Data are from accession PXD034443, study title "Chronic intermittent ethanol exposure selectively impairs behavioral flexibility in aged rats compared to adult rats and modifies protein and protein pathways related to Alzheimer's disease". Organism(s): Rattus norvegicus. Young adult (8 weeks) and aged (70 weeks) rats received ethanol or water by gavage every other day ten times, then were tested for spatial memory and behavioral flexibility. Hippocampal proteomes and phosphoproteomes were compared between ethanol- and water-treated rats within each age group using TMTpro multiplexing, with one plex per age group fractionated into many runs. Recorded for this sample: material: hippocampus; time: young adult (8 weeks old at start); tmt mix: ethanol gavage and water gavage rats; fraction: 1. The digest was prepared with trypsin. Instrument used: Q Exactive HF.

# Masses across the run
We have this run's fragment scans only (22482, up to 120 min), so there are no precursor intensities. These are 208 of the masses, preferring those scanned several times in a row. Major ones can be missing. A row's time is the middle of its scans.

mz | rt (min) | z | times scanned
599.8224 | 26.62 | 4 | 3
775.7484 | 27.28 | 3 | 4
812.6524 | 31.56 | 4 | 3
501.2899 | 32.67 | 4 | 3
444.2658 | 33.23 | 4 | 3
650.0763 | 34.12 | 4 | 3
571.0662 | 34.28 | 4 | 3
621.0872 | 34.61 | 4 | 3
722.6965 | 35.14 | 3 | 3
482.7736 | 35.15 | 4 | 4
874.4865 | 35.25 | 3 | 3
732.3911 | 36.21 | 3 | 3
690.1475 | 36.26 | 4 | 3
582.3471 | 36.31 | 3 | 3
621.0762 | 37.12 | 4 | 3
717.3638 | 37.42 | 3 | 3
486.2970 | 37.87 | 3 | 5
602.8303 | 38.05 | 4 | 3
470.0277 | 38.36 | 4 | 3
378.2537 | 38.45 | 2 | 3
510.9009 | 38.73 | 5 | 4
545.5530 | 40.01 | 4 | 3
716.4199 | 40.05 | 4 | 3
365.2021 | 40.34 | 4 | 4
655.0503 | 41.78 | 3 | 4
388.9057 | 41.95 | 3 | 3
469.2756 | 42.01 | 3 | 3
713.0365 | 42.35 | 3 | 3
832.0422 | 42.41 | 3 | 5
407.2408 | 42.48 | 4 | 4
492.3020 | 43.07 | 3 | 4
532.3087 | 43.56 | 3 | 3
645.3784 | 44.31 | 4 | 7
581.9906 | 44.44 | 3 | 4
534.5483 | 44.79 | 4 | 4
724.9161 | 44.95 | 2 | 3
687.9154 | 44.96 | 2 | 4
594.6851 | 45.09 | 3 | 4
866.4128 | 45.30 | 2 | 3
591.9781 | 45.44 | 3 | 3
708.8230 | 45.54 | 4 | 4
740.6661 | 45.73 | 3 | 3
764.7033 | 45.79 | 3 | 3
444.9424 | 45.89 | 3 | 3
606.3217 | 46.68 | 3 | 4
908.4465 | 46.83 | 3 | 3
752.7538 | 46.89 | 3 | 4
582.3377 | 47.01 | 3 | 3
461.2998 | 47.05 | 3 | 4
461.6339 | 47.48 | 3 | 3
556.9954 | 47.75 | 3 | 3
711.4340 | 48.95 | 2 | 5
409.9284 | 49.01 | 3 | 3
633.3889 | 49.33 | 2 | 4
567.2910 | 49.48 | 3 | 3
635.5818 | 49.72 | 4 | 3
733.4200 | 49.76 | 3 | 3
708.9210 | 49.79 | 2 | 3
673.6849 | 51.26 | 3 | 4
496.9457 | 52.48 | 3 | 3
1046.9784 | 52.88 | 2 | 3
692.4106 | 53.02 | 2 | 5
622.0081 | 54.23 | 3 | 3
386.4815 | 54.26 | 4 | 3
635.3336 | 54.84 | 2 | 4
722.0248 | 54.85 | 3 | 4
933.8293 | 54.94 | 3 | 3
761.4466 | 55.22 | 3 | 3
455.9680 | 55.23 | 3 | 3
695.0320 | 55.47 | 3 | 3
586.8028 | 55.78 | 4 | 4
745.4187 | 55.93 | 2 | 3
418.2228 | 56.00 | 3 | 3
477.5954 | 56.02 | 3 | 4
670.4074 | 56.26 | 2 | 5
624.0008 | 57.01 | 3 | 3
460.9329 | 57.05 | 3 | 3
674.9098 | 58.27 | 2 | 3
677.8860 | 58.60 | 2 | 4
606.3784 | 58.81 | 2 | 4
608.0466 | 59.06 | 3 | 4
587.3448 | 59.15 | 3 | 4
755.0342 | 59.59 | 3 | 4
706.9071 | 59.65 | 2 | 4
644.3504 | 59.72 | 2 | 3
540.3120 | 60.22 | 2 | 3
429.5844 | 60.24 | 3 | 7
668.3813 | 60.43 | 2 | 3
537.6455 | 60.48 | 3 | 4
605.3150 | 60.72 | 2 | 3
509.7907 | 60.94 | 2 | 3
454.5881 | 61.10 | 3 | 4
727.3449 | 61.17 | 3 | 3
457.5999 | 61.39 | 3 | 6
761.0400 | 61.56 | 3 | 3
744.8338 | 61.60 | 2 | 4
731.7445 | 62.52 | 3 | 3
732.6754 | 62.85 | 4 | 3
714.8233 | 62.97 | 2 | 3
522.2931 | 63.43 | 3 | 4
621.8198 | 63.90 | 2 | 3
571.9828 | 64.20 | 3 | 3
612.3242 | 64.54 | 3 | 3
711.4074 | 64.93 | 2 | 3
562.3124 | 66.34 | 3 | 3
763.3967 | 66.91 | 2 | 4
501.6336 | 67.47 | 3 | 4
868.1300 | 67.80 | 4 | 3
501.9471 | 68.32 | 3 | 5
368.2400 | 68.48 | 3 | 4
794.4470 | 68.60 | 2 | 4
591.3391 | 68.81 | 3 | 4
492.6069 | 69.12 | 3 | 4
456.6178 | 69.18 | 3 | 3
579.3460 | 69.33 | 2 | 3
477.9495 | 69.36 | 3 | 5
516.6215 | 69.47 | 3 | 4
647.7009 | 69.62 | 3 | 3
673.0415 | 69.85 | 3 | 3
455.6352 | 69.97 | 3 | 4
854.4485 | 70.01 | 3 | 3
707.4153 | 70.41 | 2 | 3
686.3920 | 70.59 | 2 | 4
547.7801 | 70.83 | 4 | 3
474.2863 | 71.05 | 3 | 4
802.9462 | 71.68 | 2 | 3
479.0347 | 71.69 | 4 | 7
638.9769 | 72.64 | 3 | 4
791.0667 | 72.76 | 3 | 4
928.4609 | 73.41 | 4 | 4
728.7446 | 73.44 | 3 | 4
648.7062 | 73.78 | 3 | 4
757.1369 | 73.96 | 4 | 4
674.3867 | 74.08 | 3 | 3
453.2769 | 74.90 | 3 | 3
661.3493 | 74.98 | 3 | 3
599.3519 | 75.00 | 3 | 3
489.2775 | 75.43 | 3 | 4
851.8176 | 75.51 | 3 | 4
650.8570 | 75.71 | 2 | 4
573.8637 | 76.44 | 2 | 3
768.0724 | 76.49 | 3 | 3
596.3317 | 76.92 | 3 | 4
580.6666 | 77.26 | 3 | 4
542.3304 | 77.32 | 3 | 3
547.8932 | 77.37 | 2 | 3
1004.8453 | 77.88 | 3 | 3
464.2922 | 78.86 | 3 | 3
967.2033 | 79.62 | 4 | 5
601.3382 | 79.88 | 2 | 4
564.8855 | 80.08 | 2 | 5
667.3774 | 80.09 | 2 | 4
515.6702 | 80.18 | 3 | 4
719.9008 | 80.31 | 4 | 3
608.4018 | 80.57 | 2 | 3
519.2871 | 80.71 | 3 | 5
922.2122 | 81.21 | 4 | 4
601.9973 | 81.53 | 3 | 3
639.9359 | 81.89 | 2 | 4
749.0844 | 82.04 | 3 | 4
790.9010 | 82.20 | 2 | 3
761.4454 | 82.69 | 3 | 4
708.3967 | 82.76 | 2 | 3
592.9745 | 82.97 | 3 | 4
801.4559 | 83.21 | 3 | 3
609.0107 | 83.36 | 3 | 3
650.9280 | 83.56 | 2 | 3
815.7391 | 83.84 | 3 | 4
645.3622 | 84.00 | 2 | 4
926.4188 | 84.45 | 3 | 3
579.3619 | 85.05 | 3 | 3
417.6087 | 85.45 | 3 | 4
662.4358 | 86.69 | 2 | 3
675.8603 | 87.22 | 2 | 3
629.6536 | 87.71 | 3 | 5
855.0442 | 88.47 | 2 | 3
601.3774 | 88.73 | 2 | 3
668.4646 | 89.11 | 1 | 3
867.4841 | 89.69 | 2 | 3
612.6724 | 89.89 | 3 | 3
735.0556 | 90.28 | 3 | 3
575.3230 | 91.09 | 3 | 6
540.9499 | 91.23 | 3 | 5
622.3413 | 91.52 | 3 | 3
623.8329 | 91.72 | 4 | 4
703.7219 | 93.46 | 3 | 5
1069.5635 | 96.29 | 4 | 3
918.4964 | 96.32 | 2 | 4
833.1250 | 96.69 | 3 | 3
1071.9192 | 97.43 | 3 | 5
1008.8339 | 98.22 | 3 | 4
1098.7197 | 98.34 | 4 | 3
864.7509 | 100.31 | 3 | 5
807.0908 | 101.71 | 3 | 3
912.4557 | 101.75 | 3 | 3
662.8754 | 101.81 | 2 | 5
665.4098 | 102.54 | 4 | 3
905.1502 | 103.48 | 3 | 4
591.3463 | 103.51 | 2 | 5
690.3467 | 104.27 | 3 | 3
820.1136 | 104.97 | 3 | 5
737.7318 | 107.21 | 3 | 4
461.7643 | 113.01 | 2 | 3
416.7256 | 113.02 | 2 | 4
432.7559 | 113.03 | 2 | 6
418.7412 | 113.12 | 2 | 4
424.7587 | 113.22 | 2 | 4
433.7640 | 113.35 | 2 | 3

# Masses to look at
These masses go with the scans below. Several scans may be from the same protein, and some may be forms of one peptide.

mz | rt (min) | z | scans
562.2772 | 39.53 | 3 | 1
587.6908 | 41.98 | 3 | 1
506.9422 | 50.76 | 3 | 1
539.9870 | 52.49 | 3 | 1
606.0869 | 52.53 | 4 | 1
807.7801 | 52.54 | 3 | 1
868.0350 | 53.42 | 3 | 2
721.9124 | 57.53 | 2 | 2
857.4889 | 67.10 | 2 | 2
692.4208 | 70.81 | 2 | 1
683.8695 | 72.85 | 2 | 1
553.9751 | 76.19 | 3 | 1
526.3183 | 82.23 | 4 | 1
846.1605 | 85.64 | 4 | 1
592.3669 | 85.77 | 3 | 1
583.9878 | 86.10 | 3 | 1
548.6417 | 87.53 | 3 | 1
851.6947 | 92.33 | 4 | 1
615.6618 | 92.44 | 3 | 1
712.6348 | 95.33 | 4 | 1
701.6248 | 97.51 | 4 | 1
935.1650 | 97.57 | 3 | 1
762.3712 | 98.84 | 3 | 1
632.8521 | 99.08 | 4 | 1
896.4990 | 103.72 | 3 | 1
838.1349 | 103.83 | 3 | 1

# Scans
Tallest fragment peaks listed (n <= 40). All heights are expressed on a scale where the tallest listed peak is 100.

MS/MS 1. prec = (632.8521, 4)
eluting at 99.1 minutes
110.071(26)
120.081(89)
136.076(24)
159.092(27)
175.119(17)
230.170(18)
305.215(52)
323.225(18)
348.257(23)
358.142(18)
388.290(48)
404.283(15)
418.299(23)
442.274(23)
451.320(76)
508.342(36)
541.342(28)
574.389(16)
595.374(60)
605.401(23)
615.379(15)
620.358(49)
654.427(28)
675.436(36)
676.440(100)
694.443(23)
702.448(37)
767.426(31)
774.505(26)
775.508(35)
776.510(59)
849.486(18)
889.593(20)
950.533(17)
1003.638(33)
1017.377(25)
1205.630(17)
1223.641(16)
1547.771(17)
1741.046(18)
Candidates:
1. (tmtpro)-IGVGAM(ox)TWSPLAC(cam)GIVSGK(tmtpro)	near certain, 99%
Source protein: Voltage-gated potassium channel subunit beta-2 (Kcnab2, P62483)
Annotated peaks: 159.092 [immonium W]; 305.215 [whole tag]; 418.299 [b1+]; 451.320 [y1+]; 508.342 [y2+]; 574.389 [b3+]; 595.374 [y3+]; 694.443 [y4+]; 702.448 [b5+]; 849.486 [b6+]; 950.533 [b7+]; 1205.630 [b9-H2O+]; 1223.641 [b9+]

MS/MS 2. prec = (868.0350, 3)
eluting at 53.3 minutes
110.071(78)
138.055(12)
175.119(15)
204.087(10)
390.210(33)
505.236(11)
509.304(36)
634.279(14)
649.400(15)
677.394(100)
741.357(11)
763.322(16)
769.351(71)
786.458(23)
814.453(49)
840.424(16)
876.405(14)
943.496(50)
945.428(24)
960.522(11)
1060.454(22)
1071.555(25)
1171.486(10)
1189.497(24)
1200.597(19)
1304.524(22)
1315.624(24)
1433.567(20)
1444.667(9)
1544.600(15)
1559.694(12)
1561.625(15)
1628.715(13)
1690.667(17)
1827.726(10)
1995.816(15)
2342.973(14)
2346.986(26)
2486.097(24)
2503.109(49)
Candidates:
1. (tmtpro)-GFPAHEQEDEDS(ph)LEEDSQR	near certain, 99%
Source protein: NAC alpha domain containing (Nacad, A0ABK0L8A8)
Annotated peaks: 110.071 [immonium H]; 175.119 [y1+]; 390.210 [y3+]; 505.236 [y4+]; 509.304 [b2+]; 634.279 [y5+]; 649.400 [a4+]; 677.394 [b4+]; 763.322 [y6+]; 786.458 [a5+]; 814.453 [b5+]; 876.405 [y7+]; 943.496 [b6+]; 945.428 [y8-H3PO4+]; 1060.454 [y9-H3PO4+]; 1071.555 [b7+]; 1189.497 [y10-H3PO4+]; 1200.597 [b8+]; 1304.524 [y11-H3PO4+]; 1315.624 [b9+]; 1433.567 [y12-H3PO4+]; 1444.667 [b10+]; 1559.694 [b11+]; 1561.625 [y13-H3PO4+]; 1628.715 [b12-H3PO4+]; 1690.667 [y14-H3PO4+]; 1827.726 [y15-H3PO4+]; 1995.816 [y17-H3PO4+]

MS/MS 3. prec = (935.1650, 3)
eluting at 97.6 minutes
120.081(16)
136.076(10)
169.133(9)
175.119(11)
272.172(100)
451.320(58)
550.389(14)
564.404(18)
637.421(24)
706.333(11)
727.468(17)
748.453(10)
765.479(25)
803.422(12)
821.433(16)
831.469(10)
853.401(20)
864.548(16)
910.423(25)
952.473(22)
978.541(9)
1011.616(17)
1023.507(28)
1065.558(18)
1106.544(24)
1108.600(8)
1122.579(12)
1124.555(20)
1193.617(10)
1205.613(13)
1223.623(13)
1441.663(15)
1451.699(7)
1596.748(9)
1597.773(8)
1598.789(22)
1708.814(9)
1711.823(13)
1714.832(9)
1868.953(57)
Candidates:
1. (tmtpro)-DDNGFGLTVSGDNPVFVQSVK(tmtpro)	near certain, 99%
Source protein: Rho guanine nucleotide exchange factor 12 (Arhgef12, Q5BMA6)
Annotated peaks: 120.081 [immonium F]; 451.320 [y1+]; 550.389 [y2+]; 637.421 [y3+]; 706.333 [b4+]; 748.453 [y4-NH3+]; 765.479 [y4+]; 831.469 [y13-H2O++]; 853.401 [b5+]; 864.548 [y5+]; 910.423 [b6+]; 1011.616 [y6+]; 1023.507 [b7+]; 1106.544 [b8-H2O+]; 1124.555 [b8+]; 1205.613 [b9-H2O+]; 1223.623 [b9+]; 1596.748 [b13+]

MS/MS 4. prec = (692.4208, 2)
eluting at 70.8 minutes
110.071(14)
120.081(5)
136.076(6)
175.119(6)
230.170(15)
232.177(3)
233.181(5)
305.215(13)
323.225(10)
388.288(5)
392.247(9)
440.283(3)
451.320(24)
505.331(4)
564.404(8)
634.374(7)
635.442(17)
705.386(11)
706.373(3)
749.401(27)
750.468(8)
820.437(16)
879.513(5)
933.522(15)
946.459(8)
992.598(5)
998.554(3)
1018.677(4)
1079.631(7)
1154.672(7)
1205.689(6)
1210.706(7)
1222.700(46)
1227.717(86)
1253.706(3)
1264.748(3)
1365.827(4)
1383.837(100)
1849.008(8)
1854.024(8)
Candidates:
1. (tmtpro)-SLEDALK(tmtpro)	near certain, 99%
Source protein: Transmembrane protein 214 (Tmem214, A1L1L2)
Annotated peaks: 305.215 [whole tag]; 392.247 [b1+]; 451.320 [y1+]; 505.331 [b2+]; 564.404 [y2+]; 634.374 [b3+]; 635.442 [y3+]; 749.401 [b4+]; 750.468 [y4+]; 820.437 [b5+]; 879.513 [y5+]; 933.522 [b6+]; 992.598 [y6+]; 1383.837 [precursor+]

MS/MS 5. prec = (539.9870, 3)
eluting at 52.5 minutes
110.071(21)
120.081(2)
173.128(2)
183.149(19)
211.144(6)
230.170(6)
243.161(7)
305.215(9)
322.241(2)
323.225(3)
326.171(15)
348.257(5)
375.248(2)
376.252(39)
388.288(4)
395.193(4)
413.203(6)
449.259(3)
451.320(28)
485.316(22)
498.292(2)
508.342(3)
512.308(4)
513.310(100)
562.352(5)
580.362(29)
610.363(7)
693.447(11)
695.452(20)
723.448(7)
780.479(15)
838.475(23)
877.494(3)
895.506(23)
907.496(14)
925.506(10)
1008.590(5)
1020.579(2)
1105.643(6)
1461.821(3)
Candidates:
1. (tmtpro)-AHPLDSLEK(tmtpro)	near certain, 99%
Source protein: Rab GTPase-binding effector protein 2 (Rabep2, Q62835)
Annotated peaks: 110.071 [immonium H]; 183.149 [internal PL-CO]; 211.144 [internal PL]; 305.215 [whole tag]; 326.171 [internal PLD]; 348.257 [a1+]; 376.252 [b1+]; 413.203 [internal PLDS]; 451.320 [y1+]; 485.316 [a2+]; 513.310 [b2+]; 562.352 [y2-H2O+]; 580.362 [y2+]; 610.363 [b3+]; 693.447 [y3+]; 695.452 [a4+]; 723.448 [b4+]; 780.479 [y4+]; 838.475 [b5+]; 877.494 [y5-H2O+]; 895.506 [y5+]; 907.496 [b6-H2O+]; 925.506 [b6+]; 1008.590 [y6+]; 1020.579 [b7-H2O+]; 1105.643 [y7+]

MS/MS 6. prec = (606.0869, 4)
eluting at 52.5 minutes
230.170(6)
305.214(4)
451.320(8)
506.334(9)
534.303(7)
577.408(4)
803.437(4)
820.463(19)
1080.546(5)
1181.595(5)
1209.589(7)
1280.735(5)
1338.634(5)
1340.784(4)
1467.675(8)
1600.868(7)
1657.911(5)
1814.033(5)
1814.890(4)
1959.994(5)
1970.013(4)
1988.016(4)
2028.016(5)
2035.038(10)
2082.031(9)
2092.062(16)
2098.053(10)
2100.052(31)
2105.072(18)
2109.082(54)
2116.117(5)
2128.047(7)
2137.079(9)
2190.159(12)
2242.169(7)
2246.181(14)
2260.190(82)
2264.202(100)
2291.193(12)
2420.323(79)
Candidates:
1. (tmtpro)-FRPDMEEEEAK(tmtpro)K(tmtpro)	very likely, 90%
Source protein: Proteasome subunit beta type-7 (Psmb7, Q9JHW0)
Annotated peaks: 305.214 [whole tag]; 451.320 [y1+]; 803.437 [b4-NH3+]; 820.463 [b4+]; 1080.546 [b6+]; 1181.595 [a7+]; 1209.589 [b7+]; 1338.634 [b8+]; 1467.675 [b9+]

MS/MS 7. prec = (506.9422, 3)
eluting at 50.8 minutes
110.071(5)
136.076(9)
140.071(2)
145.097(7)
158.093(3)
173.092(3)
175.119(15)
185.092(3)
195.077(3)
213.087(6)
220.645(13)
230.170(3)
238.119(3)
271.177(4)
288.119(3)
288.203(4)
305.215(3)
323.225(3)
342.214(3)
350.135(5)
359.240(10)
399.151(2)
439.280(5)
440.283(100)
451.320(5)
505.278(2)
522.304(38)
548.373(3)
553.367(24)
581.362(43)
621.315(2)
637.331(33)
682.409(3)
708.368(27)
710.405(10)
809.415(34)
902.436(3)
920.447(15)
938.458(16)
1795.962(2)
Candidates:
1. (tmtpro)-YLETADYAIR	near certain, 99%
Source protein: AP-2 complex subunit alpha (Ap2a1, A6JAU3)
Annotated peaks: 136.076 [immonium Y]; 145.097 [internal TA-CO]; 158.093 [y1-NH3+]; 173.092 [internal TA]; 175.119 [y1+]; 271.177 [y2-NH3+]; 288.119 [internal TAD]; 288.203 [y2+]; 305.215 [whole tag]; 342.214 [y3-NH3+]; 350.135 [internal ADY]; 359.240 [y3+]; 440.283 [a1+]; 505.278 [y4-NH3+]; 522.304 [y4+]; 553.367 [a2+]; 581.362 [b2+]; 637.331 [y5+]; 682.409 [a3+]; 708.368 [y6+]; 710.405 [b3+]; 809.415 [y7+]; 920.447 [y8-H2O+]; 938.458 [y8+]

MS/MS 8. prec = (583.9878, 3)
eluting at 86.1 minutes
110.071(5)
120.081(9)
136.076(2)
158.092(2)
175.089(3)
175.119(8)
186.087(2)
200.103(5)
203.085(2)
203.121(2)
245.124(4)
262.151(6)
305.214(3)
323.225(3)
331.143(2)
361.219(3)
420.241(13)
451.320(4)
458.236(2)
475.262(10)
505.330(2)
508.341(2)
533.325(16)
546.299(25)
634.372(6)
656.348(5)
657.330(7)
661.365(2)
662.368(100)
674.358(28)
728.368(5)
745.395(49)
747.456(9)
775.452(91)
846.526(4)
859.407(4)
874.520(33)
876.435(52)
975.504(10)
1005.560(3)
Candidates:
1. (tmtpro)-DIELVMAQANVSR	near certain, 99%
Source protein: NAC alpha domain containing (Nacad, A0ABK0L8A8)
Annotated peaks: 158.092 [y1-NH3+]; 175.089 [internal MA-CO]; 175.119 [y1+]; 186.087 [internal AN]; 200.103 [internal AQ]; 203.085 [internal MA]; 245.124 [y2-NH3+]; 262.151 [y2+]; 305.214 [whole tag]; 331.143 [internal MAQ]; 361.219 [y3+]; 420.241 [b1+]; 458.236 [y4-NH3+]; 475.262 [y4+]; 505.330 [a2+]; 533.325 [b2+]; 546.299 [y5+]; 634.372 [a3+]; 656.348 [y6-H2O+]; 657.330 [y6-NH3+]; 662.368 [b3+]; 674.358 [y6+]; 728.368 [y7-NH3+]; 745.395 [y7+]; 747.456 [a4+]; 775.452 [b4+]; 846.526 [a5+]; 859.407 [y8-NH3+]; 874.520 [b5+]; 876.435 [y8+]; 975.504 [y9+]; 1005.560 [b6+]

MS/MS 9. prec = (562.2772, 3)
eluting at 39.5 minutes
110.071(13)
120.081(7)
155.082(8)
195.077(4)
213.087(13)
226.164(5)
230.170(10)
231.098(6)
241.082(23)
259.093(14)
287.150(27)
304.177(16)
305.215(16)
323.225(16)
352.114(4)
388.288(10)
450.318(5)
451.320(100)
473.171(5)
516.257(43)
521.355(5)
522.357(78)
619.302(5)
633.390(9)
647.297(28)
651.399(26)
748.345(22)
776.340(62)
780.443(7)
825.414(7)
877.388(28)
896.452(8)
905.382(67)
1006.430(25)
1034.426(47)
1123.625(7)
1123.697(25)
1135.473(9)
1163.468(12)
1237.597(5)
Candidates:
1. FRPDMEEEEAK(tmtpro)	near certain, 99%
Source protein: Proteasome subunit beta type-7 (Psmb7, Q9JHW0)
Annotated peaks: 120.081 [immonium F]; 213.087 [internal PD]; 226.164 [y1++]; 231.098 [internal EE-CO]; 241.082 [internal EE-H2O]; 259.093 [internal EE]; 287.150 [b2-NH3+]; 304.177 [b2+]; 305.215 [whole tag]; 451.320 [y1+]; 473.171 [internal PDME]; 516.257 [b4+]; 522.357 [y2+]; 619.302 [a5+]; 633.390 [y3-H2O+]; 647.297 [b5+]; 651.399 [y3+]; 748.345 [a6+]; 776.340 [b6+]; 780.443 [y4+]; 877.388 [a7+]; 905.382 [b7+]; 1006.430 [a8+]; 1034.426 [b8+]; 1135.473 [a9+]; 1163.468 [b9+]

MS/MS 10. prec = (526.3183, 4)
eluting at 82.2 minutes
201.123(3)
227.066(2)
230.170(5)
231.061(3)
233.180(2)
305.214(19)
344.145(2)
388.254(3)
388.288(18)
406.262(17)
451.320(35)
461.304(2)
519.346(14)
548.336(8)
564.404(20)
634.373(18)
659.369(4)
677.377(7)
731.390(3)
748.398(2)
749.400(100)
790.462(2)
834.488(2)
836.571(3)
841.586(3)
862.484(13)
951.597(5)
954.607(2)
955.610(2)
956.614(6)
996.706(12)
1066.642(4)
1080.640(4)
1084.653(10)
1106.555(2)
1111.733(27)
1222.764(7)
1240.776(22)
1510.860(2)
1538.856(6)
Candidates:
1. (tmtpro)-TIDDLEDK(tmtpro)LK(tmtpro)	near certain, 99%
Source protein: Tropomyosin alpha-3 chain (Tpm3, Q63610)
Annotated peaks: 231.061 [internal DD]; 305.214 [whole tag]; 344.145 [internal IDD]; 406.262 [b1+]; 451.320 [y1+]; 519.346 [b2+]; 548.336 [internal DK(tmtpro)]; 564.404 [y2+]; 634.373 [b3+]; 659.369 [internal EDK(tmtpro)-H2O]; 677.377 [internal EDK(tmtpro)]; 731.390 [b4-H2O+]; 749.400 [b4+]; 790.462 [internal LEDK(tmtpro)]; 834.488 [a5+]; 862.484 [b5+]; 996.706 [y3+]; 1106.555 [b7+]; 1111.733 [y4+]; 1222.764 [y5-H2O+]; 1240.776 [y5+]; 1510.860 [a8+]; 1538.856 [b8+]

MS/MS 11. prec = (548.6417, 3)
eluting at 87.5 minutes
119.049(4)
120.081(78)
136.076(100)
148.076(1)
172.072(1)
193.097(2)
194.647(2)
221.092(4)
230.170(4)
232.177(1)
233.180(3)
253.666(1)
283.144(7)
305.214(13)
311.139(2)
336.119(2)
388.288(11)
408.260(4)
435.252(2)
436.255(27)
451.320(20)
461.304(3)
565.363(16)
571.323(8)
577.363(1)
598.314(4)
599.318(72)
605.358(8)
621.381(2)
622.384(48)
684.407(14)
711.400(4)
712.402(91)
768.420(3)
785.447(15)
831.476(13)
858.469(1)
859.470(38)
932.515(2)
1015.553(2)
Candidates:
1. (tmtpro)-MYLFYGNK(tmtpro)	near certain, 99%
Source protein: AP-2 complex subunit alpha (Ap2a1, A6JAU3)
Annotated peaks: 120.081 [immonium F]; 136.076 [immonium Y]; 172.072 [internal GN]; 193.097 [internal YG-CO]; 221.092 [internal YG]; 283.144 [internal FY-CO]; 305.214 [whole tag]; 311.139 [internal FY]; 408.260 [a1+]; 436.255 [b1+]; 451.320 [y1+]; 565.363 [y2+]; 571.323 [a2+]; 599.318 [b2+]; 605.358 [y3-NH3+]; 622.384 [y3+]; 684.407 [a3+]; 712.402 [b3+]; 768.420 [y4-NH3+]; 785.447 [y4+]; 831.476 [a4+]; 859.470 [b4+]; 932.515 [y5+]

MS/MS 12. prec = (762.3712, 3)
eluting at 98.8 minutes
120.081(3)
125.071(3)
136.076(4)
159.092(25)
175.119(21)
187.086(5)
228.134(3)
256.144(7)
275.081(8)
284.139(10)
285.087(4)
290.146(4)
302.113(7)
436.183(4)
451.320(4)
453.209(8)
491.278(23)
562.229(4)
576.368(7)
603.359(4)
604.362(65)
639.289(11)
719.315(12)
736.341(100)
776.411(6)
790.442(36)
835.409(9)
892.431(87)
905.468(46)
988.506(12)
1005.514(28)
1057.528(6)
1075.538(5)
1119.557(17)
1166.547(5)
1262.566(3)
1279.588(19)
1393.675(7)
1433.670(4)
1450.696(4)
Candidates:
1. (tmtpro)-GELWDTC(cam)NIGVPWYDR	near certain, 99%
Source protein: Glycogen [starch] synthase, muscle (Gys1, A2RRU1)
Annotated peaks: 136.076 [immonium Y]; 159.092 [immonium W]; 175.119 [y1+]; 228.134 [internal NI]; 256.144 [internal PW-CO]; 275.081 [internal C(cam)N]; 284.139 [internal PW]; 290.146 [y2+]; 302.113 [internal WD]; 436.183 [y3-NH3+]; 453.209 [y3+]; 491.278 [b2+]; 562.229 [internal PWYD]; 576.368 [a3+]; 604.362 [b3+]; 639.289 [y4+]; 719.315 [y5-NH3+]; 736.341 [y5+]; 790.442 [b4+]; 835.409 [y6+]; 892.431 [y7+]; 905.468 [b5+]; 988.506 [b6-H2O+]; 1005.514 [y8+]; 1119.557 [y9+]; 1166.547 [b7+]; 1279.588 [y10+]; 1393.675 [b9+]; 1433.670 [b10-NH3+]; 1450.696 [b10+]

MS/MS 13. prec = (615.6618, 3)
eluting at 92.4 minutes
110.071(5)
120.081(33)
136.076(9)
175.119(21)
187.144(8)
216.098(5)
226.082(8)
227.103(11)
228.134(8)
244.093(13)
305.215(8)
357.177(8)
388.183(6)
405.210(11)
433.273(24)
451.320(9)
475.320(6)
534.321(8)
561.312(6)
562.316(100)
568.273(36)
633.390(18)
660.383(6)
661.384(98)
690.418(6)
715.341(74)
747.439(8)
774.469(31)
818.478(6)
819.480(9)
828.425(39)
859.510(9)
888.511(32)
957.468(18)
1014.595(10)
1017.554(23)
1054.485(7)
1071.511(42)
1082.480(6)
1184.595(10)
Candidates:
1. (tmtpro)-QEVINELFYTER	near certain, 99%
Source protein: Rho guanine nucleotide exchange factor 12 (Arhgef12, Q5BMA6)
Annotated peaks: 120.081 [immonium F]; 136.076 [immonium Y]; 175.119 [y1+]; 216.098 [internal NE-CO]; 226.082 [internal NE-H2O]; 228.134 [internal IN]; 244.093 [internal NE]; 305.215 [whole tag]; 357.177 [internal INE]; 388.183 [y3-NH3+]; 405.210 [y3+]; 433.273 [b1+]; 534.321 [a2+]; 562.316 [b2+]; 568.273 [y4+]; 633.390 [a3+]; 661.384 [b3+]; 715.341 [y5+]; 774.469 [b4+]; 828.425 [y6+]; 888.511 [b5+]; 957.468 [y7+]; 1017.554 [b6+]; 1054.485 [y8-NH3+]; 1071.511 [y8+]; 1184.595 [y9+]

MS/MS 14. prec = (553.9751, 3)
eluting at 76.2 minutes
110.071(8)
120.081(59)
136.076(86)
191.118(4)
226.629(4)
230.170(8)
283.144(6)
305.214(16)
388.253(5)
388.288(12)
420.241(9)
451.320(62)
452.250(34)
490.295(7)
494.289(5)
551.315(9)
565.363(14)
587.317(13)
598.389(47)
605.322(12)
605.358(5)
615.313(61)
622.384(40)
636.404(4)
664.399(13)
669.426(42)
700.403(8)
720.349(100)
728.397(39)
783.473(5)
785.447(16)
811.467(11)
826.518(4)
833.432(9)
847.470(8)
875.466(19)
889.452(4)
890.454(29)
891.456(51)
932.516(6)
Compared with scan 11, the neutral mass is about 16.00 Da heavier. Shared peaks include scan 11's y1+, y2+, y3+, y4+ and y5+. Moved by the same mass: that scan's b1+ to 452.250, b2+ to 615.313, b3+ to 728.397, b4+ to 875.466.
Candidates:
1. (tmtpro)-M(ox)YLFYGNK(tmtpro)	near certain, 99%
Source protein: AP-2 complex subunit alpha (Ap2a1, A6JAU3)
Annotated peaks: 120.081 [immonium F]; 136.076 [immonium Y]; 305.214 [whole tag]; 451.320 [y1+]; 452.250 [b1+]; 551.315 [b2-CH4SO+]; 565.363 [y2+]; 587.317 [a2+]; 605.358 [y3-NH3+]; 615.313 [b2+]; 622.384 [y3+]; 664.399 [b3-CH4SO+]; 700.403 [a3+]; 728.397 [b3+]; 785.447 [y4+]; 811.467 [b4-CH4SO+]; 847.470 [a4+]; 875.466 [b4+]; 932.516 [y5+]

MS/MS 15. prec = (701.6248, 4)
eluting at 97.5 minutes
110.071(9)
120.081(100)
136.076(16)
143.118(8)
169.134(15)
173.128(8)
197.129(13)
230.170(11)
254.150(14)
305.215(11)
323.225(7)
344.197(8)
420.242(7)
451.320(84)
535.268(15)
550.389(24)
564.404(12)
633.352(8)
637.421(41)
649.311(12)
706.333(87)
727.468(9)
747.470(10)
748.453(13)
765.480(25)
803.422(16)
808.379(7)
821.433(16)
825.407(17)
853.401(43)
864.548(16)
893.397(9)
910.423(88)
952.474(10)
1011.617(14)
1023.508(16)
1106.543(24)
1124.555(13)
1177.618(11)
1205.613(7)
The same neutral mass as scan 3, at another charge and at about the same time. Shared peaks include that scan's b7+, b8+, y1+, y2+, y3+, y4+, y5+ and y6+.
Candidates:
1. (tmtpro)-DDNGFGLTVSGDNPVFVQSVK(tmtpro)	near certain, 99%
Source protein: Rho guanine nucleotide exchange factor 12 (Arhgef12, Q5BMA6)
Annotated peaks: 120.081 [immonium F]; 169.134 [internal PV-CO]; 197.129 [internal PV]; 305.215 [whole tag]; 344.197 [internal PVF]; 420.242 [b1+]; 451.320 [y1+]; 535.268 [b2+]; 550.389 [y2+]; 637.421 [y3+]; 649.311 [b3+]; 706.333 [b4+]; 747.470 [y4-H2O+]; 748.453 [y4-NH3+]; 765.480 [y4+]; 825.407 [a5+]; 853.401 [b5+]; 864.548 [y5+]; 893.397 [b6-NH3+]; 910.423 [b6+]; 1011.617 [y6+]; 1023.508 [b7+]; 1106.543 [b8-H2O+]; 1124.555 [b8+]; 1205.613 [b9-H2O+]

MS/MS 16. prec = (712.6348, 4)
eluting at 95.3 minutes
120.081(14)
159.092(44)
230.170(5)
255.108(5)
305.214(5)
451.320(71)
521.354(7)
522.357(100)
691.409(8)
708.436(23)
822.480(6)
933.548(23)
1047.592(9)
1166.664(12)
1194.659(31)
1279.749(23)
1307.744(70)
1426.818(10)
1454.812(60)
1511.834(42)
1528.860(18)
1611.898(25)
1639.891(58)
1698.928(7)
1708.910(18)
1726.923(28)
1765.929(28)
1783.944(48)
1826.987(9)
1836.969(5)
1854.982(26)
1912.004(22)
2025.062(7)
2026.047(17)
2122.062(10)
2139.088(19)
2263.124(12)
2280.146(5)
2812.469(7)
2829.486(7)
Candidates:
1. (tmtpro)-LFRPDNFIFGQSGAGNNWAK(tmtpro)	near certain, 99%
Source protein: Tubulin beta-3 chain (Tubb3, Q4QRB4)
Annotated peaks: 120.081 [immonium F]; 159.092 [immonium W]; 305.214 [whole tag]; 451.320 [y1+]; 522.357 [y2+]; 691.409 [y3-NH3+]; 708.436 [y3+]; 822.480 [y4+]; 933.548 [b5+]; 1047.592 [b6+]; 1166.664 [a7+]; 1194.659 [b7+]; 1279.749 [a8+]; 1307.744 [b8+]; 1426.818 [a9+]; 1454.812 [b9+]; 1511.834 [b10+]; 1611.898 [a11+]; 1639.891 [b11+]; 1698.928 [a12+]; 1708.910 [b12-H2O+]; 1726.923 [b12+]; 1765.929 [b13-H2O+]; 1783.944 [b13+]; 1826.987 [a14+]; 1836.969 [b14-H2O+]; 1854.982 [b14+]; 1912.004 [b15+]; 2026.047 [b16+]; 2122.062 [b17-H2O+]

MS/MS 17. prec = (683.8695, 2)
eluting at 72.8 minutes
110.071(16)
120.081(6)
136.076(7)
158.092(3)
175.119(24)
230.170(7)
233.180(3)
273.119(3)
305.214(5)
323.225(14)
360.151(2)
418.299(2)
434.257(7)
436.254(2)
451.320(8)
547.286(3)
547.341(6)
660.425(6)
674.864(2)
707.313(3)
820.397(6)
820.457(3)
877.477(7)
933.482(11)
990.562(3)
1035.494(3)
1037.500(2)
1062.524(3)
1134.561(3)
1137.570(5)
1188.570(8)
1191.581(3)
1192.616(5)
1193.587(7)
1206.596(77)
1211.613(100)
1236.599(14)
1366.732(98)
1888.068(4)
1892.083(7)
Candidates:
1. (tmtpro)-ELLC(cam)GLSDR	near certain, 99%
Source protein: Striated muscle-specific serine/threonine-protein kinase (Speg, Q63638)
Annotated peaks: 158.092 [y1-NH3+]; 175.119 [y1+]; 273.119 [y2-NH3+]; 305.214 [whole tag]; 360.151 [y3-NH3+]; 434.257 [b1+]; 547.286 [y5+]; 547.341 [b2+]; 660.425 [b3+]; 674.864 [precursor-H2O++]; 707.313 [y6+]; 820.397 [y7+]; 820.457 [b4+]; 877.477 [b5+]; 933.482 [y8+]; 990.562 [b6+]; 1192.616 [b8+]; 1366.732 [precursor+]

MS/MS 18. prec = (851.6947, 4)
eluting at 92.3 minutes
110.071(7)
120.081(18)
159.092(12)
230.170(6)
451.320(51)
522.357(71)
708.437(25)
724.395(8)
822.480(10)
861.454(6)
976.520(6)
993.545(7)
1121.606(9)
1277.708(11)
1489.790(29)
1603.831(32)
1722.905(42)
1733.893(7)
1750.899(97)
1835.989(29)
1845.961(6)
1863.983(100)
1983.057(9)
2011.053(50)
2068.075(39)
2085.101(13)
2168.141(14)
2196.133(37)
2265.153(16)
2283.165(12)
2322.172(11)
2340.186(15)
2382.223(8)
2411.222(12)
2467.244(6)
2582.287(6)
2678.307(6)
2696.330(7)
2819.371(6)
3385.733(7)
Compared with scan 16, this peptide measures about 556.24 Da heavier. Shared peaks include that scan's y1+, y2+, y3+ and y4+. Shifted by that mass: that scan's b5+ to 1489.790 (b11+ here), b6+ to 1603.831 (b12+ here), b7+ to 1750.899 (b13+ here), b8+ to 1863.983 (b14+ here), b9+ to 2011.053 (b15+ here).
Candidates:
1. (tmtpro)-SGAFGHLFRPDNFIFGQSGAGNNWAK(tmtpro)	near certain, 99%
Source protein: Tubulin beta-3 chain (Tubb3, Q4QRB4)
Annotated peaks: 110.071 [immonium H]; 120.081 [immonium F]; 159.092 [immonium W]; 451.320 [y1+]; 522.357 [y2+]; 708.437 [y3+]; 724.395 [b5+]; 822.480 [y4+]; 861.454 [b6+]; 976.520 [y6-NH3+]; 993.545 [y6+]; 1121.606 [b8+]; 1277.708 [b9+]; 1489.790 [b11+]; 1603.831 [b12+]; 1722.905 [a13+]; 1750.899 [b13+]; 1835.989 [a14+]; 1845.961 [b14-H2O+]; 1863.983 [b14+]; 1983.057 [a15+]; 2011.053 [b15+]; 2068.075 [b16+]; 2168.141 [a17+]; 2196.133 [b17+]; 2265.153 [b18-H2O+]; 2283.165 [b18+]; 2322.172 [b19-H2O+]; 2340.186 [b19+]; 2411.222 [b20+]; 2582.287 [b22+]; 2678.307 [b23-H2O+]; 2696.330 [b23+]

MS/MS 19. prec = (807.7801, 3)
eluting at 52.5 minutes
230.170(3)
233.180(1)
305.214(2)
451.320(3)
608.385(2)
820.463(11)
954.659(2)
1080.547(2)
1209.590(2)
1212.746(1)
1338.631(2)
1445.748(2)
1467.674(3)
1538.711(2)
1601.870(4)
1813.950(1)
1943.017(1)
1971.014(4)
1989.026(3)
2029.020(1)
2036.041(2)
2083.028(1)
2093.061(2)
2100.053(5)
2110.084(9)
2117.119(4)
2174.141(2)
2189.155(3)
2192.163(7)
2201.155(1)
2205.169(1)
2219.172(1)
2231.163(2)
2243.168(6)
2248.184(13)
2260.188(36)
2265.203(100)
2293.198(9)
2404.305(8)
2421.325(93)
The same neutral mass as scan 6, in a different charge state and at about the same time. Recurring here: that scan's b4+, b6+, b7+, b8+, b9+ and y1+.
Candidates:
1. (tmtpro)-FRPDMEEEEAK(tmtpro)K(tmtpro)	very likely, 90%
Source protein: Proteasome subunit beta type-7 (Psmb7, Q9JHW0)
Annotated peaks: 305.214 [whole tag]; 451.320 [y1+]; 608.385 [b2+]; 820.463 [b4+]; 954.659 [y3+]; 1080.547 [b6+]; 1209.590 [b7+]; 1212.746 [y5+]; 1338.631 [b8+]; 1467.674 [b9+]; 1538.711 [b10+]; 1601.870 [y8+]; 1813.950 [y10+]; 1943.017 [a11+]; 1971.014 [b11+]; 2421.325 [precursor+]

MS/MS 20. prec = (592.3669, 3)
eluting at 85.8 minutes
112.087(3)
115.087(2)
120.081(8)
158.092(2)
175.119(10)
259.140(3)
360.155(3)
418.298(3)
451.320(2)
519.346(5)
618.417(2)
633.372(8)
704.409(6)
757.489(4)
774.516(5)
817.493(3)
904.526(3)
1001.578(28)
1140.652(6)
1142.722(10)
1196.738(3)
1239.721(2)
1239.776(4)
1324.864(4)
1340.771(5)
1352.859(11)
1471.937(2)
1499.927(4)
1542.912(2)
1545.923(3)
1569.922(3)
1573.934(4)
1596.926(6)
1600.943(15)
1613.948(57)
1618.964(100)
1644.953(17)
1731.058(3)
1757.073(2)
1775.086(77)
Candidates:
1. (tmtpro)-LTVRPSLAPLFTR	near certain, 99%
Source protein: Striated muscle-specific serine/threonine-protein kinase (Speg, Q63638)
Annotated peaks: 112.087 [immonium R-NH3]; 120.081 [immonium F]; 158.092 [y1-NH3+]; 175.119 [y1+]; 259.140 [y2-NH3+]; 418.298 [b1+]; 519.346 [b2+]; 618.417 [b3+]; 633.372 [y5+]; 704.409 [y6+]; 757.489 [b4-NH3+]; 774.516 [b4+]; 817.493 [y7+]; 904.526 [y8+]; 1001.578 [y9+]; 1140.652 [y10-NH3+]; 1142.722 [b8+]; 1239.721 [y11-NH3+]; 1239.776 [b9+]; 1324.864 [a10+]; 1340.771 [y12-NH3+]; 1352.859 [b10+]; 1471.937 [a11+]; 1499.927 [b11+]; 1775.086 [precursor+]

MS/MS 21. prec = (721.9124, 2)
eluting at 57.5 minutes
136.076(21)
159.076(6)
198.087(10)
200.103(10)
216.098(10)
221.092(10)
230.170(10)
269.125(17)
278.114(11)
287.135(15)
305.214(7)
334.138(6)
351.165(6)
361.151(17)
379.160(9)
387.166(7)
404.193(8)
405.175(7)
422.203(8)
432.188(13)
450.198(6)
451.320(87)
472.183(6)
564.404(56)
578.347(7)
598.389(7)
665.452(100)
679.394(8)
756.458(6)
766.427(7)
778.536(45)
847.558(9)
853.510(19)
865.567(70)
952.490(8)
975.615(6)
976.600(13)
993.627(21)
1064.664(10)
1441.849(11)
Candidates:
1. YGGTAQSLTLK(tmtpro)	near certain, 99%
Source protein: AP-2 complex subunit alpha (Ap2a1, A6JAU3)
Annotated peaks: 136.076 [immonium Y]; 159.076 [internal GT]; 198.087 [internal QS-H2O]; 200.103 [internal AQ]; 216.098 [internal QS]; 221.092 [b2+]; 269.125 [internal AQS-H2O]; 278.114 [b3+]; 287.135 [internal AQS]; 305.214 [whole tag]; 351.165 [a4+]; 361.151 [b4-H2O+]; 379.160 [b4+]; 422.203 [a5+]; 432.188 [b5-H2O+]; 450.198 [b5+]; 451.320 [y1+]; 564.404 [y2+]; 665.452 [y3+]; 778.536 [y4+]; 847.558 [y5-H2O+]; 865.567 [y5+]; 975.615 [y6-H2O+]; 976.600 [y6-NH3+]; 993.627 [y6+]; 1064.664 [y7+]

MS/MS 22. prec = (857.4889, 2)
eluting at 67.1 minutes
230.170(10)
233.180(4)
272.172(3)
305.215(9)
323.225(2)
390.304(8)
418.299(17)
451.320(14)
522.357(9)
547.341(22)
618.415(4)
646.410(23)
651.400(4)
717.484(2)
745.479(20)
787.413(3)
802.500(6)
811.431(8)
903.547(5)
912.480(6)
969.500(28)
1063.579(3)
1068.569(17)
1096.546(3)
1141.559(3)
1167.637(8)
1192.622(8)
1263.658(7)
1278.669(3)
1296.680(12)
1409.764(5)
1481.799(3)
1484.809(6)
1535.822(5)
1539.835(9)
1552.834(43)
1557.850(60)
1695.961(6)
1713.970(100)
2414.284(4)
Candidates:
1. (tmtpro)-IEVVGTC(cam)EAK(tmtpro)	near certain, 99%
Source protein: Asparaginyl-tRNA synthetase (Nars2, A0A8I6A5J1)
Annotated peaks: 305.215 [whole tag]; 390.304 [a1+]; 418.299 [b1+]; 451.320 [y1+]; 522.357 [y2+]; 547.341 [b2+]; 618.415 [a3+]; 646.410 [b3+]; 651.400 [y3+]; 717.484 [a4+]; 745.479 [b4+]; 802.500 [b5+]; 811.431 [y4+]; 903.547 [b6+]; 912.480 [y5+]; 969.500 [y6+]; 1063.579 [b7+]; 1068.569 [y7+]; 1167.637 [y8+]; 1192.622 [b8+]; 1263.658 [b9+]; 1278.669 [y9-H2O+]; 1296.680 [y9+]; 1713.970 [precursor+]

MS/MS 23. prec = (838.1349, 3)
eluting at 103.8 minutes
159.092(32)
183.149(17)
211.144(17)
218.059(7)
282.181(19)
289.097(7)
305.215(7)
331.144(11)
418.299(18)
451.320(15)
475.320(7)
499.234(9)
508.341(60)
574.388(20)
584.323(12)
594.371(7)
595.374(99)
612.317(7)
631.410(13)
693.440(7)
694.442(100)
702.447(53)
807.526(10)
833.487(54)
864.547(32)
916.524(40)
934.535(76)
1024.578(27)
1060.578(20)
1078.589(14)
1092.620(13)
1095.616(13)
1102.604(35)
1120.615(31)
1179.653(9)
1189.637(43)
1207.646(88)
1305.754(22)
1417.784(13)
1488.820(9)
Compared with scan 1, this peptide measures about 16.00 Da lighter. The peaks in common include that scan's b1+, b3+, b5+, y1+, y2+, y3+ and y4+. Shifted by that mass: scan 1's b6+ to 833.487, b7+ to 934.535, b9+ to 1207.646.
Candidates:
1. (tmtpro)-IGVGAMTWSPLAC(cam)GIVSGK(tmtpro)	near certain, 99%
Source protein: Voltage-gated potassium channel subunit beta-2 (Kcnab2, P62483)
Annotated peaks: 159.092 [immonium W]; 183.149 [internal PL-CO]; 211.144 [internal PL]; 218.059 [internal C(cam)G]; 282.181 [internal PLA]; 289.097 [internal AC(cam)G]; 305.215 [whole tag]; 331.144 [internal C(cam)GI]; 418.299 [b1+]; 451.320 [y1+]; 475.320 [b2+]; 499.234 [internal PLAC(cam)G]; 508.341 [y2+]; 574.388 [b3+]; 595.374 [y3+]; 612.317 [internal PLAC(cam)GI]; 631.410 [b4+]; 694.442 [y4+]; 702.447 [b5+]; 807.526 [y5+]; 833.487 [b6+]; 864.547 [y6+]; 916.524 [b7-H2O+]; 934.535 [b7+]; 1024.578 [y7+]; 1078.589 [y8-NH3+]; 1092.620 [a8+]; 1095.616 [y8+]; 1102.604 [b8-H2O+]; 1120.615 [b8+]; 1179.653 [a9+]; 1189.637 [b9-H2O+]; 1207.646 [b9+]; 1305.754 [y10+]; 1417.784 [b11+]; 1488.820 [b12+]

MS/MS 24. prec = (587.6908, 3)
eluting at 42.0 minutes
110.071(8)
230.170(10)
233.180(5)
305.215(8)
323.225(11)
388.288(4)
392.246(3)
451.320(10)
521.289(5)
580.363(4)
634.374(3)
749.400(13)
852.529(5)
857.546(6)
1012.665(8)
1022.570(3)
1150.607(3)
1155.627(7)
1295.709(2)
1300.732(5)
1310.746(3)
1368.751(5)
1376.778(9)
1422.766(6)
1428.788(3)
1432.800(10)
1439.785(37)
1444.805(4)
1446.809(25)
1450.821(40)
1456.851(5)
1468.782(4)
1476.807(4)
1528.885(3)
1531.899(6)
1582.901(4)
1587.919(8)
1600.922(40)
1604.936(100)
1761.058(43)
Candidates:
1. (tmtpro)-SEIDK(tmtpro)EK(tmtpro)	very likely, 85%
2. (tmtpro)-SELDK(tmtpro)EK(tmtpro)	long shot, 5%
Mass alone cannot separate the I and L versions.
Source protein: Serine/threonine-protein kinase PRP4 homolog (Prp4k, Q5RKH1)
Annotated peaks (top candidate): 305.215 [whole tag]; 392.246 [b1+]; 451.320 [y1+]; 521.289 [b2+]; 580.363 [y2+]; 634.374 [b3+]; 749.400 [b4+]; 1012.665 [y3+]; 1310.746 [b6+]; 1761.058 [precursor+]

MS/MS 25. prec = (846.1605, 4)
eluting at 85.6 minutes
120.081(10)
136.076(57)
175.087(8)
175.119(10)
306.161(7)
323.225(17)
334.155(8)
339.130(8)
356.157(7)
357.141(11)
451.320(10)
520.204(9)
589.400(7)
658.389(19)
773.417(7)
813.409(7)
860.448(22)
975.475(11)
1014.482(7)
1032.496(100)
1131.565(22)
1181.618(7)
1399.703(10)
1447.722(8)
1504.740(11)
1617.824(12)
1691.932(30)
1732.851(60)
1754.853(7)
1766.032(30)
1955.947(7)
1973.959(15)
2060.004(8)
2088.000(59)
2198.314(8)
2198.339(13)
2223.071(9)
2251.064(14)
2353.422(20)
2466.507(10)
Candidates:
1. (tmtpro)-FWEVISDEHGIDPSGNYVGDSDLQLER	near certain, 99%
Source protein: Tubulin beta-3 chain (Tubb3, Q4QRB4)
Annotated peaks: 120.081 [immonium F]; 136.076 [immonium Y]; 175.119 [y1+]; 356.157 [internal PSGN]; 357.141 [internal DPSG]; 658.389 [y5+]; 773.417 [y6+]; 860.448 [y7+]; 975.475 [y8+]; 1014.482 [y9-H2O+]; 1032.496 [y9+]; 1131.565 [y10+]; 1181.618 [b7+]; 1447.722 [b9+]; 1504.740 [b10+]; 1617.824 [b11+]; 1732.851 [b12+]; 1955.947 [b15-H2O+]; 1973.959 [b15+]; 2060.004 [a16+]; 2088.000 [b16+]; 2223.071 [a17+]; 2251.064 [b17+]

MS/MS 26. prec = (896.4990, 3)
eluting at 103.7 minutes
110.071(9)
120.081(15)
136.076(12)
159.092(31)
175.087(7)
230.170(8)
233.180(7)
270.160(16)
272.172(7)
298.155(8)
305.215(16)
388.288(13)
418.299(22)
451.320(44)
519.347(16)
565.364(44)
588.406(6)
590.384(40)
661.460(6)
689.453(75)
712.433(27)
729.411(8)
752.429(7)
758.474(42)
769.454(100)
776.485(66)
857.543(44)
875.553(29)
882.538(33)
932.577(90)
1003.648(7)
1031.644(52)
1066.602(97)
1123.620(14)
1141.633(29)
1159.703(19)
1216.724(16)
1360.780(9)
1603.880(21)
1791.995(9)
Candidates:
1. (tmtpro)-LTAVSVGVQGSGWGW(ox)LGFNK(tmtpro)	very likely, 90%
Source protein: Superoxide dismutase [Mn], mitochondrial (Sod2, P07895)
Annotated peaks: 120.081 [immonium F]; 159.092 [immonium W]; 305.215 [whole tag]; 418.299 [b1+]; 451.320 [y1+]; 519.347 [b2+]; 565.364 [y2+]; 590.384 [b3+]; 661.460 [a4+]; 689.453 [b4+]; 712.433 [y3+]; 752.429 [y4-NH3+]; 758.474 [b5-H2O+]; 769.454 [y4+]; 776.485 [b5+]; 857.543 [b6-H2O+]; 875.553 [b6+]; 882.538 [y5+]; 932.577 [b7+]; 1003.648 [a8+]; 1031.644 [b8+]; 1141.633 [y7+]; 1159.703 [b9+]; 1216.724 [b10+]; 1360.780 [b12+]; 1603.880 [b14+]

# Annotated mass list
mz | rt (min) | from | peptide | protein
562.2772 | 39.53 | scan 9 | FRPDMEEEEAK(tmtpro) | Psmb7
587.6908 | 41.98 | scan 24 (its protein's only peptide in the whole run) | (tmtpro)-SEIDK(tmtpro)EK(tmtpro) | Prp4k (rests on one peptide)
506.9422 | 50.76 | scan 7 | (tmtpro)-YLETADYAIR | Ap2a1
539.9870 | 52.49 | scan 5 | (tmtpro)-AHPLDSLEK(tmtpro) | Rabep2
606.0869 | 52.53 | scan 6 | (tmtpro)-FRPDMEEEEAK(tmtpro)K(tmtpro) | Psmb7
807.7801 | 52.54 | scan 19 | (tmtpro)-FRPDMEEEEAK(tmtpro)K(tmtpro) | Psmb7
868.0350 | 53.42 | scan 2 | (tmtpro)-GFPAHEQEDEDS(ph)LEEDSQR | Nacad
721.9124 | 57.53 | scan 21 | YGGTAQSLTLK(tmtpro) | Ap2a1
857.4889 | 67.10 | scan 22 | (tmtpro)-IEVVGTC(cam)EAK(tmtpro) | Nars2
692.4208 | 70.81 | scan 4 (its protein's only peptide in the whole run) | (tmtpro)-SLEDALK(tmtpro) | Tmem214 (rests on one peptide)
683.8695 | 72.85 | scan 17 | (tmtpro)-ELLC(cam)GLSDR | Speg
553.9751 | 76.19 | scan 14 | (tmtpro)-M(ox)YLFYGNK(tmtpro) | Ap2a1
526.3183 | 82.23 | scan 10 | (tmtpro)-TIDDLEDK(tmtpro)LK(tmtpro) | Tpm3
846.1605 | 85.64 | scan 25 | (tmtpro)-FWEVISDEHGIDPSGNYVGDSDLQLER | Tubb3
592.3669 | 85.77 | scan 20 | (tmtpro)-LTVRPSLAPLFTR | Speg
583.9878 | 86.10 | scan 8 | (tmtpro)-DIELVMAQANVSR | Nacad
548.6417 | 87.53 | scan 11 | (tmtpro)-MYLFYGNK(tmtpro) | Ap2a1
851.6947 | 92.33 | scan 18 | (tmtpro)-SGAFGHLFRPDNFIFGQSGAGNNWAK(tmtpro) | Tubb3
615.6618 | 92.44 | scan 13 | (tmtpro)-QEVINELFYTER | Arhgef12
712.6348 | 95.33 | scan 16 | (tmtpro)-LFRPDNFIFGQSGAGNNWAK(tmtpro) | Tubb3
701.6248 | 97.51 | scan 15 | (tmtpro)-DDNGFGLTVSGDNPVFVQSVK(tmtpro) | Arhgef12
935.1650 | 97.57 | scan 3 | (tmtpro)-DDNGFGLTVSGDNPVFVQSVK(tmtpro) | Arhgef12
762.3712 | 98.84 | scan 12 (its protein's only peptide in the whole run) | (tmtpro)-GELWDTC(cam)NIGVPWYDR | Gys1 (rests on one peptide)
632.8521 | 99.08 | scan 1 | (tmtpro)-IGVGAM(ox)TWSPLAC(cam)GIVSGK(tmtpro) | Kcnab2
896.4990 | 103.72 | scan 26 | (tmtpro)-LTAVSVGVQGSGWGW(ox)LGFNK(tmtpro) | Sod2
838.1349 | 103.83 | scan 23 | (tmtpro)-IGVGAMTWSPLAC(cam)GIVSGK(tmtpro) | Kcnab2

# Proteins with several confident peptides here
- Scans 2 and 8: 2 peptides of NAC alpha domain containing (Nacad, A0ABK0L8A8). These scans cover residues 1453-1471 and 1635-1647 of its 1670 residues.
- Scans 3, 13 and 15: 2 peptides of Rho guanine nucleotide exchange factor 12 (Arhgef12, Q5BMA6). These scans cover residues 78-98 and 789-800 of its 1546 residues.
- Scans 6, 9 and 19: 2 peptides of Proteasome subunit beta type-7 (Psmb7, Q9JHW0). These scans cover residues 185-196 of its 277 residues.
- Scans 7, 11, 14 and 21: 3 peptides of AP-2 complex subunit alpha (Ap2a1, A6JAU3). These scans cover residues 412-421, 776-783 and 846-856 of its 977 residues.
- Scans 16, 18 and 25: 3 peptides of Tubulin beta-3 chain (Tubb3, Q4QRB4). These scans cover residues 20-46 and 78-103 of its 450 residues.
- Scans 17 and 20: 2 peptides of Striated muscle-specific serine/threonine-protein kinase (Speg, Q63638). These scans cover residues 1061-1073 and 3038-3046 of its 3259 residues.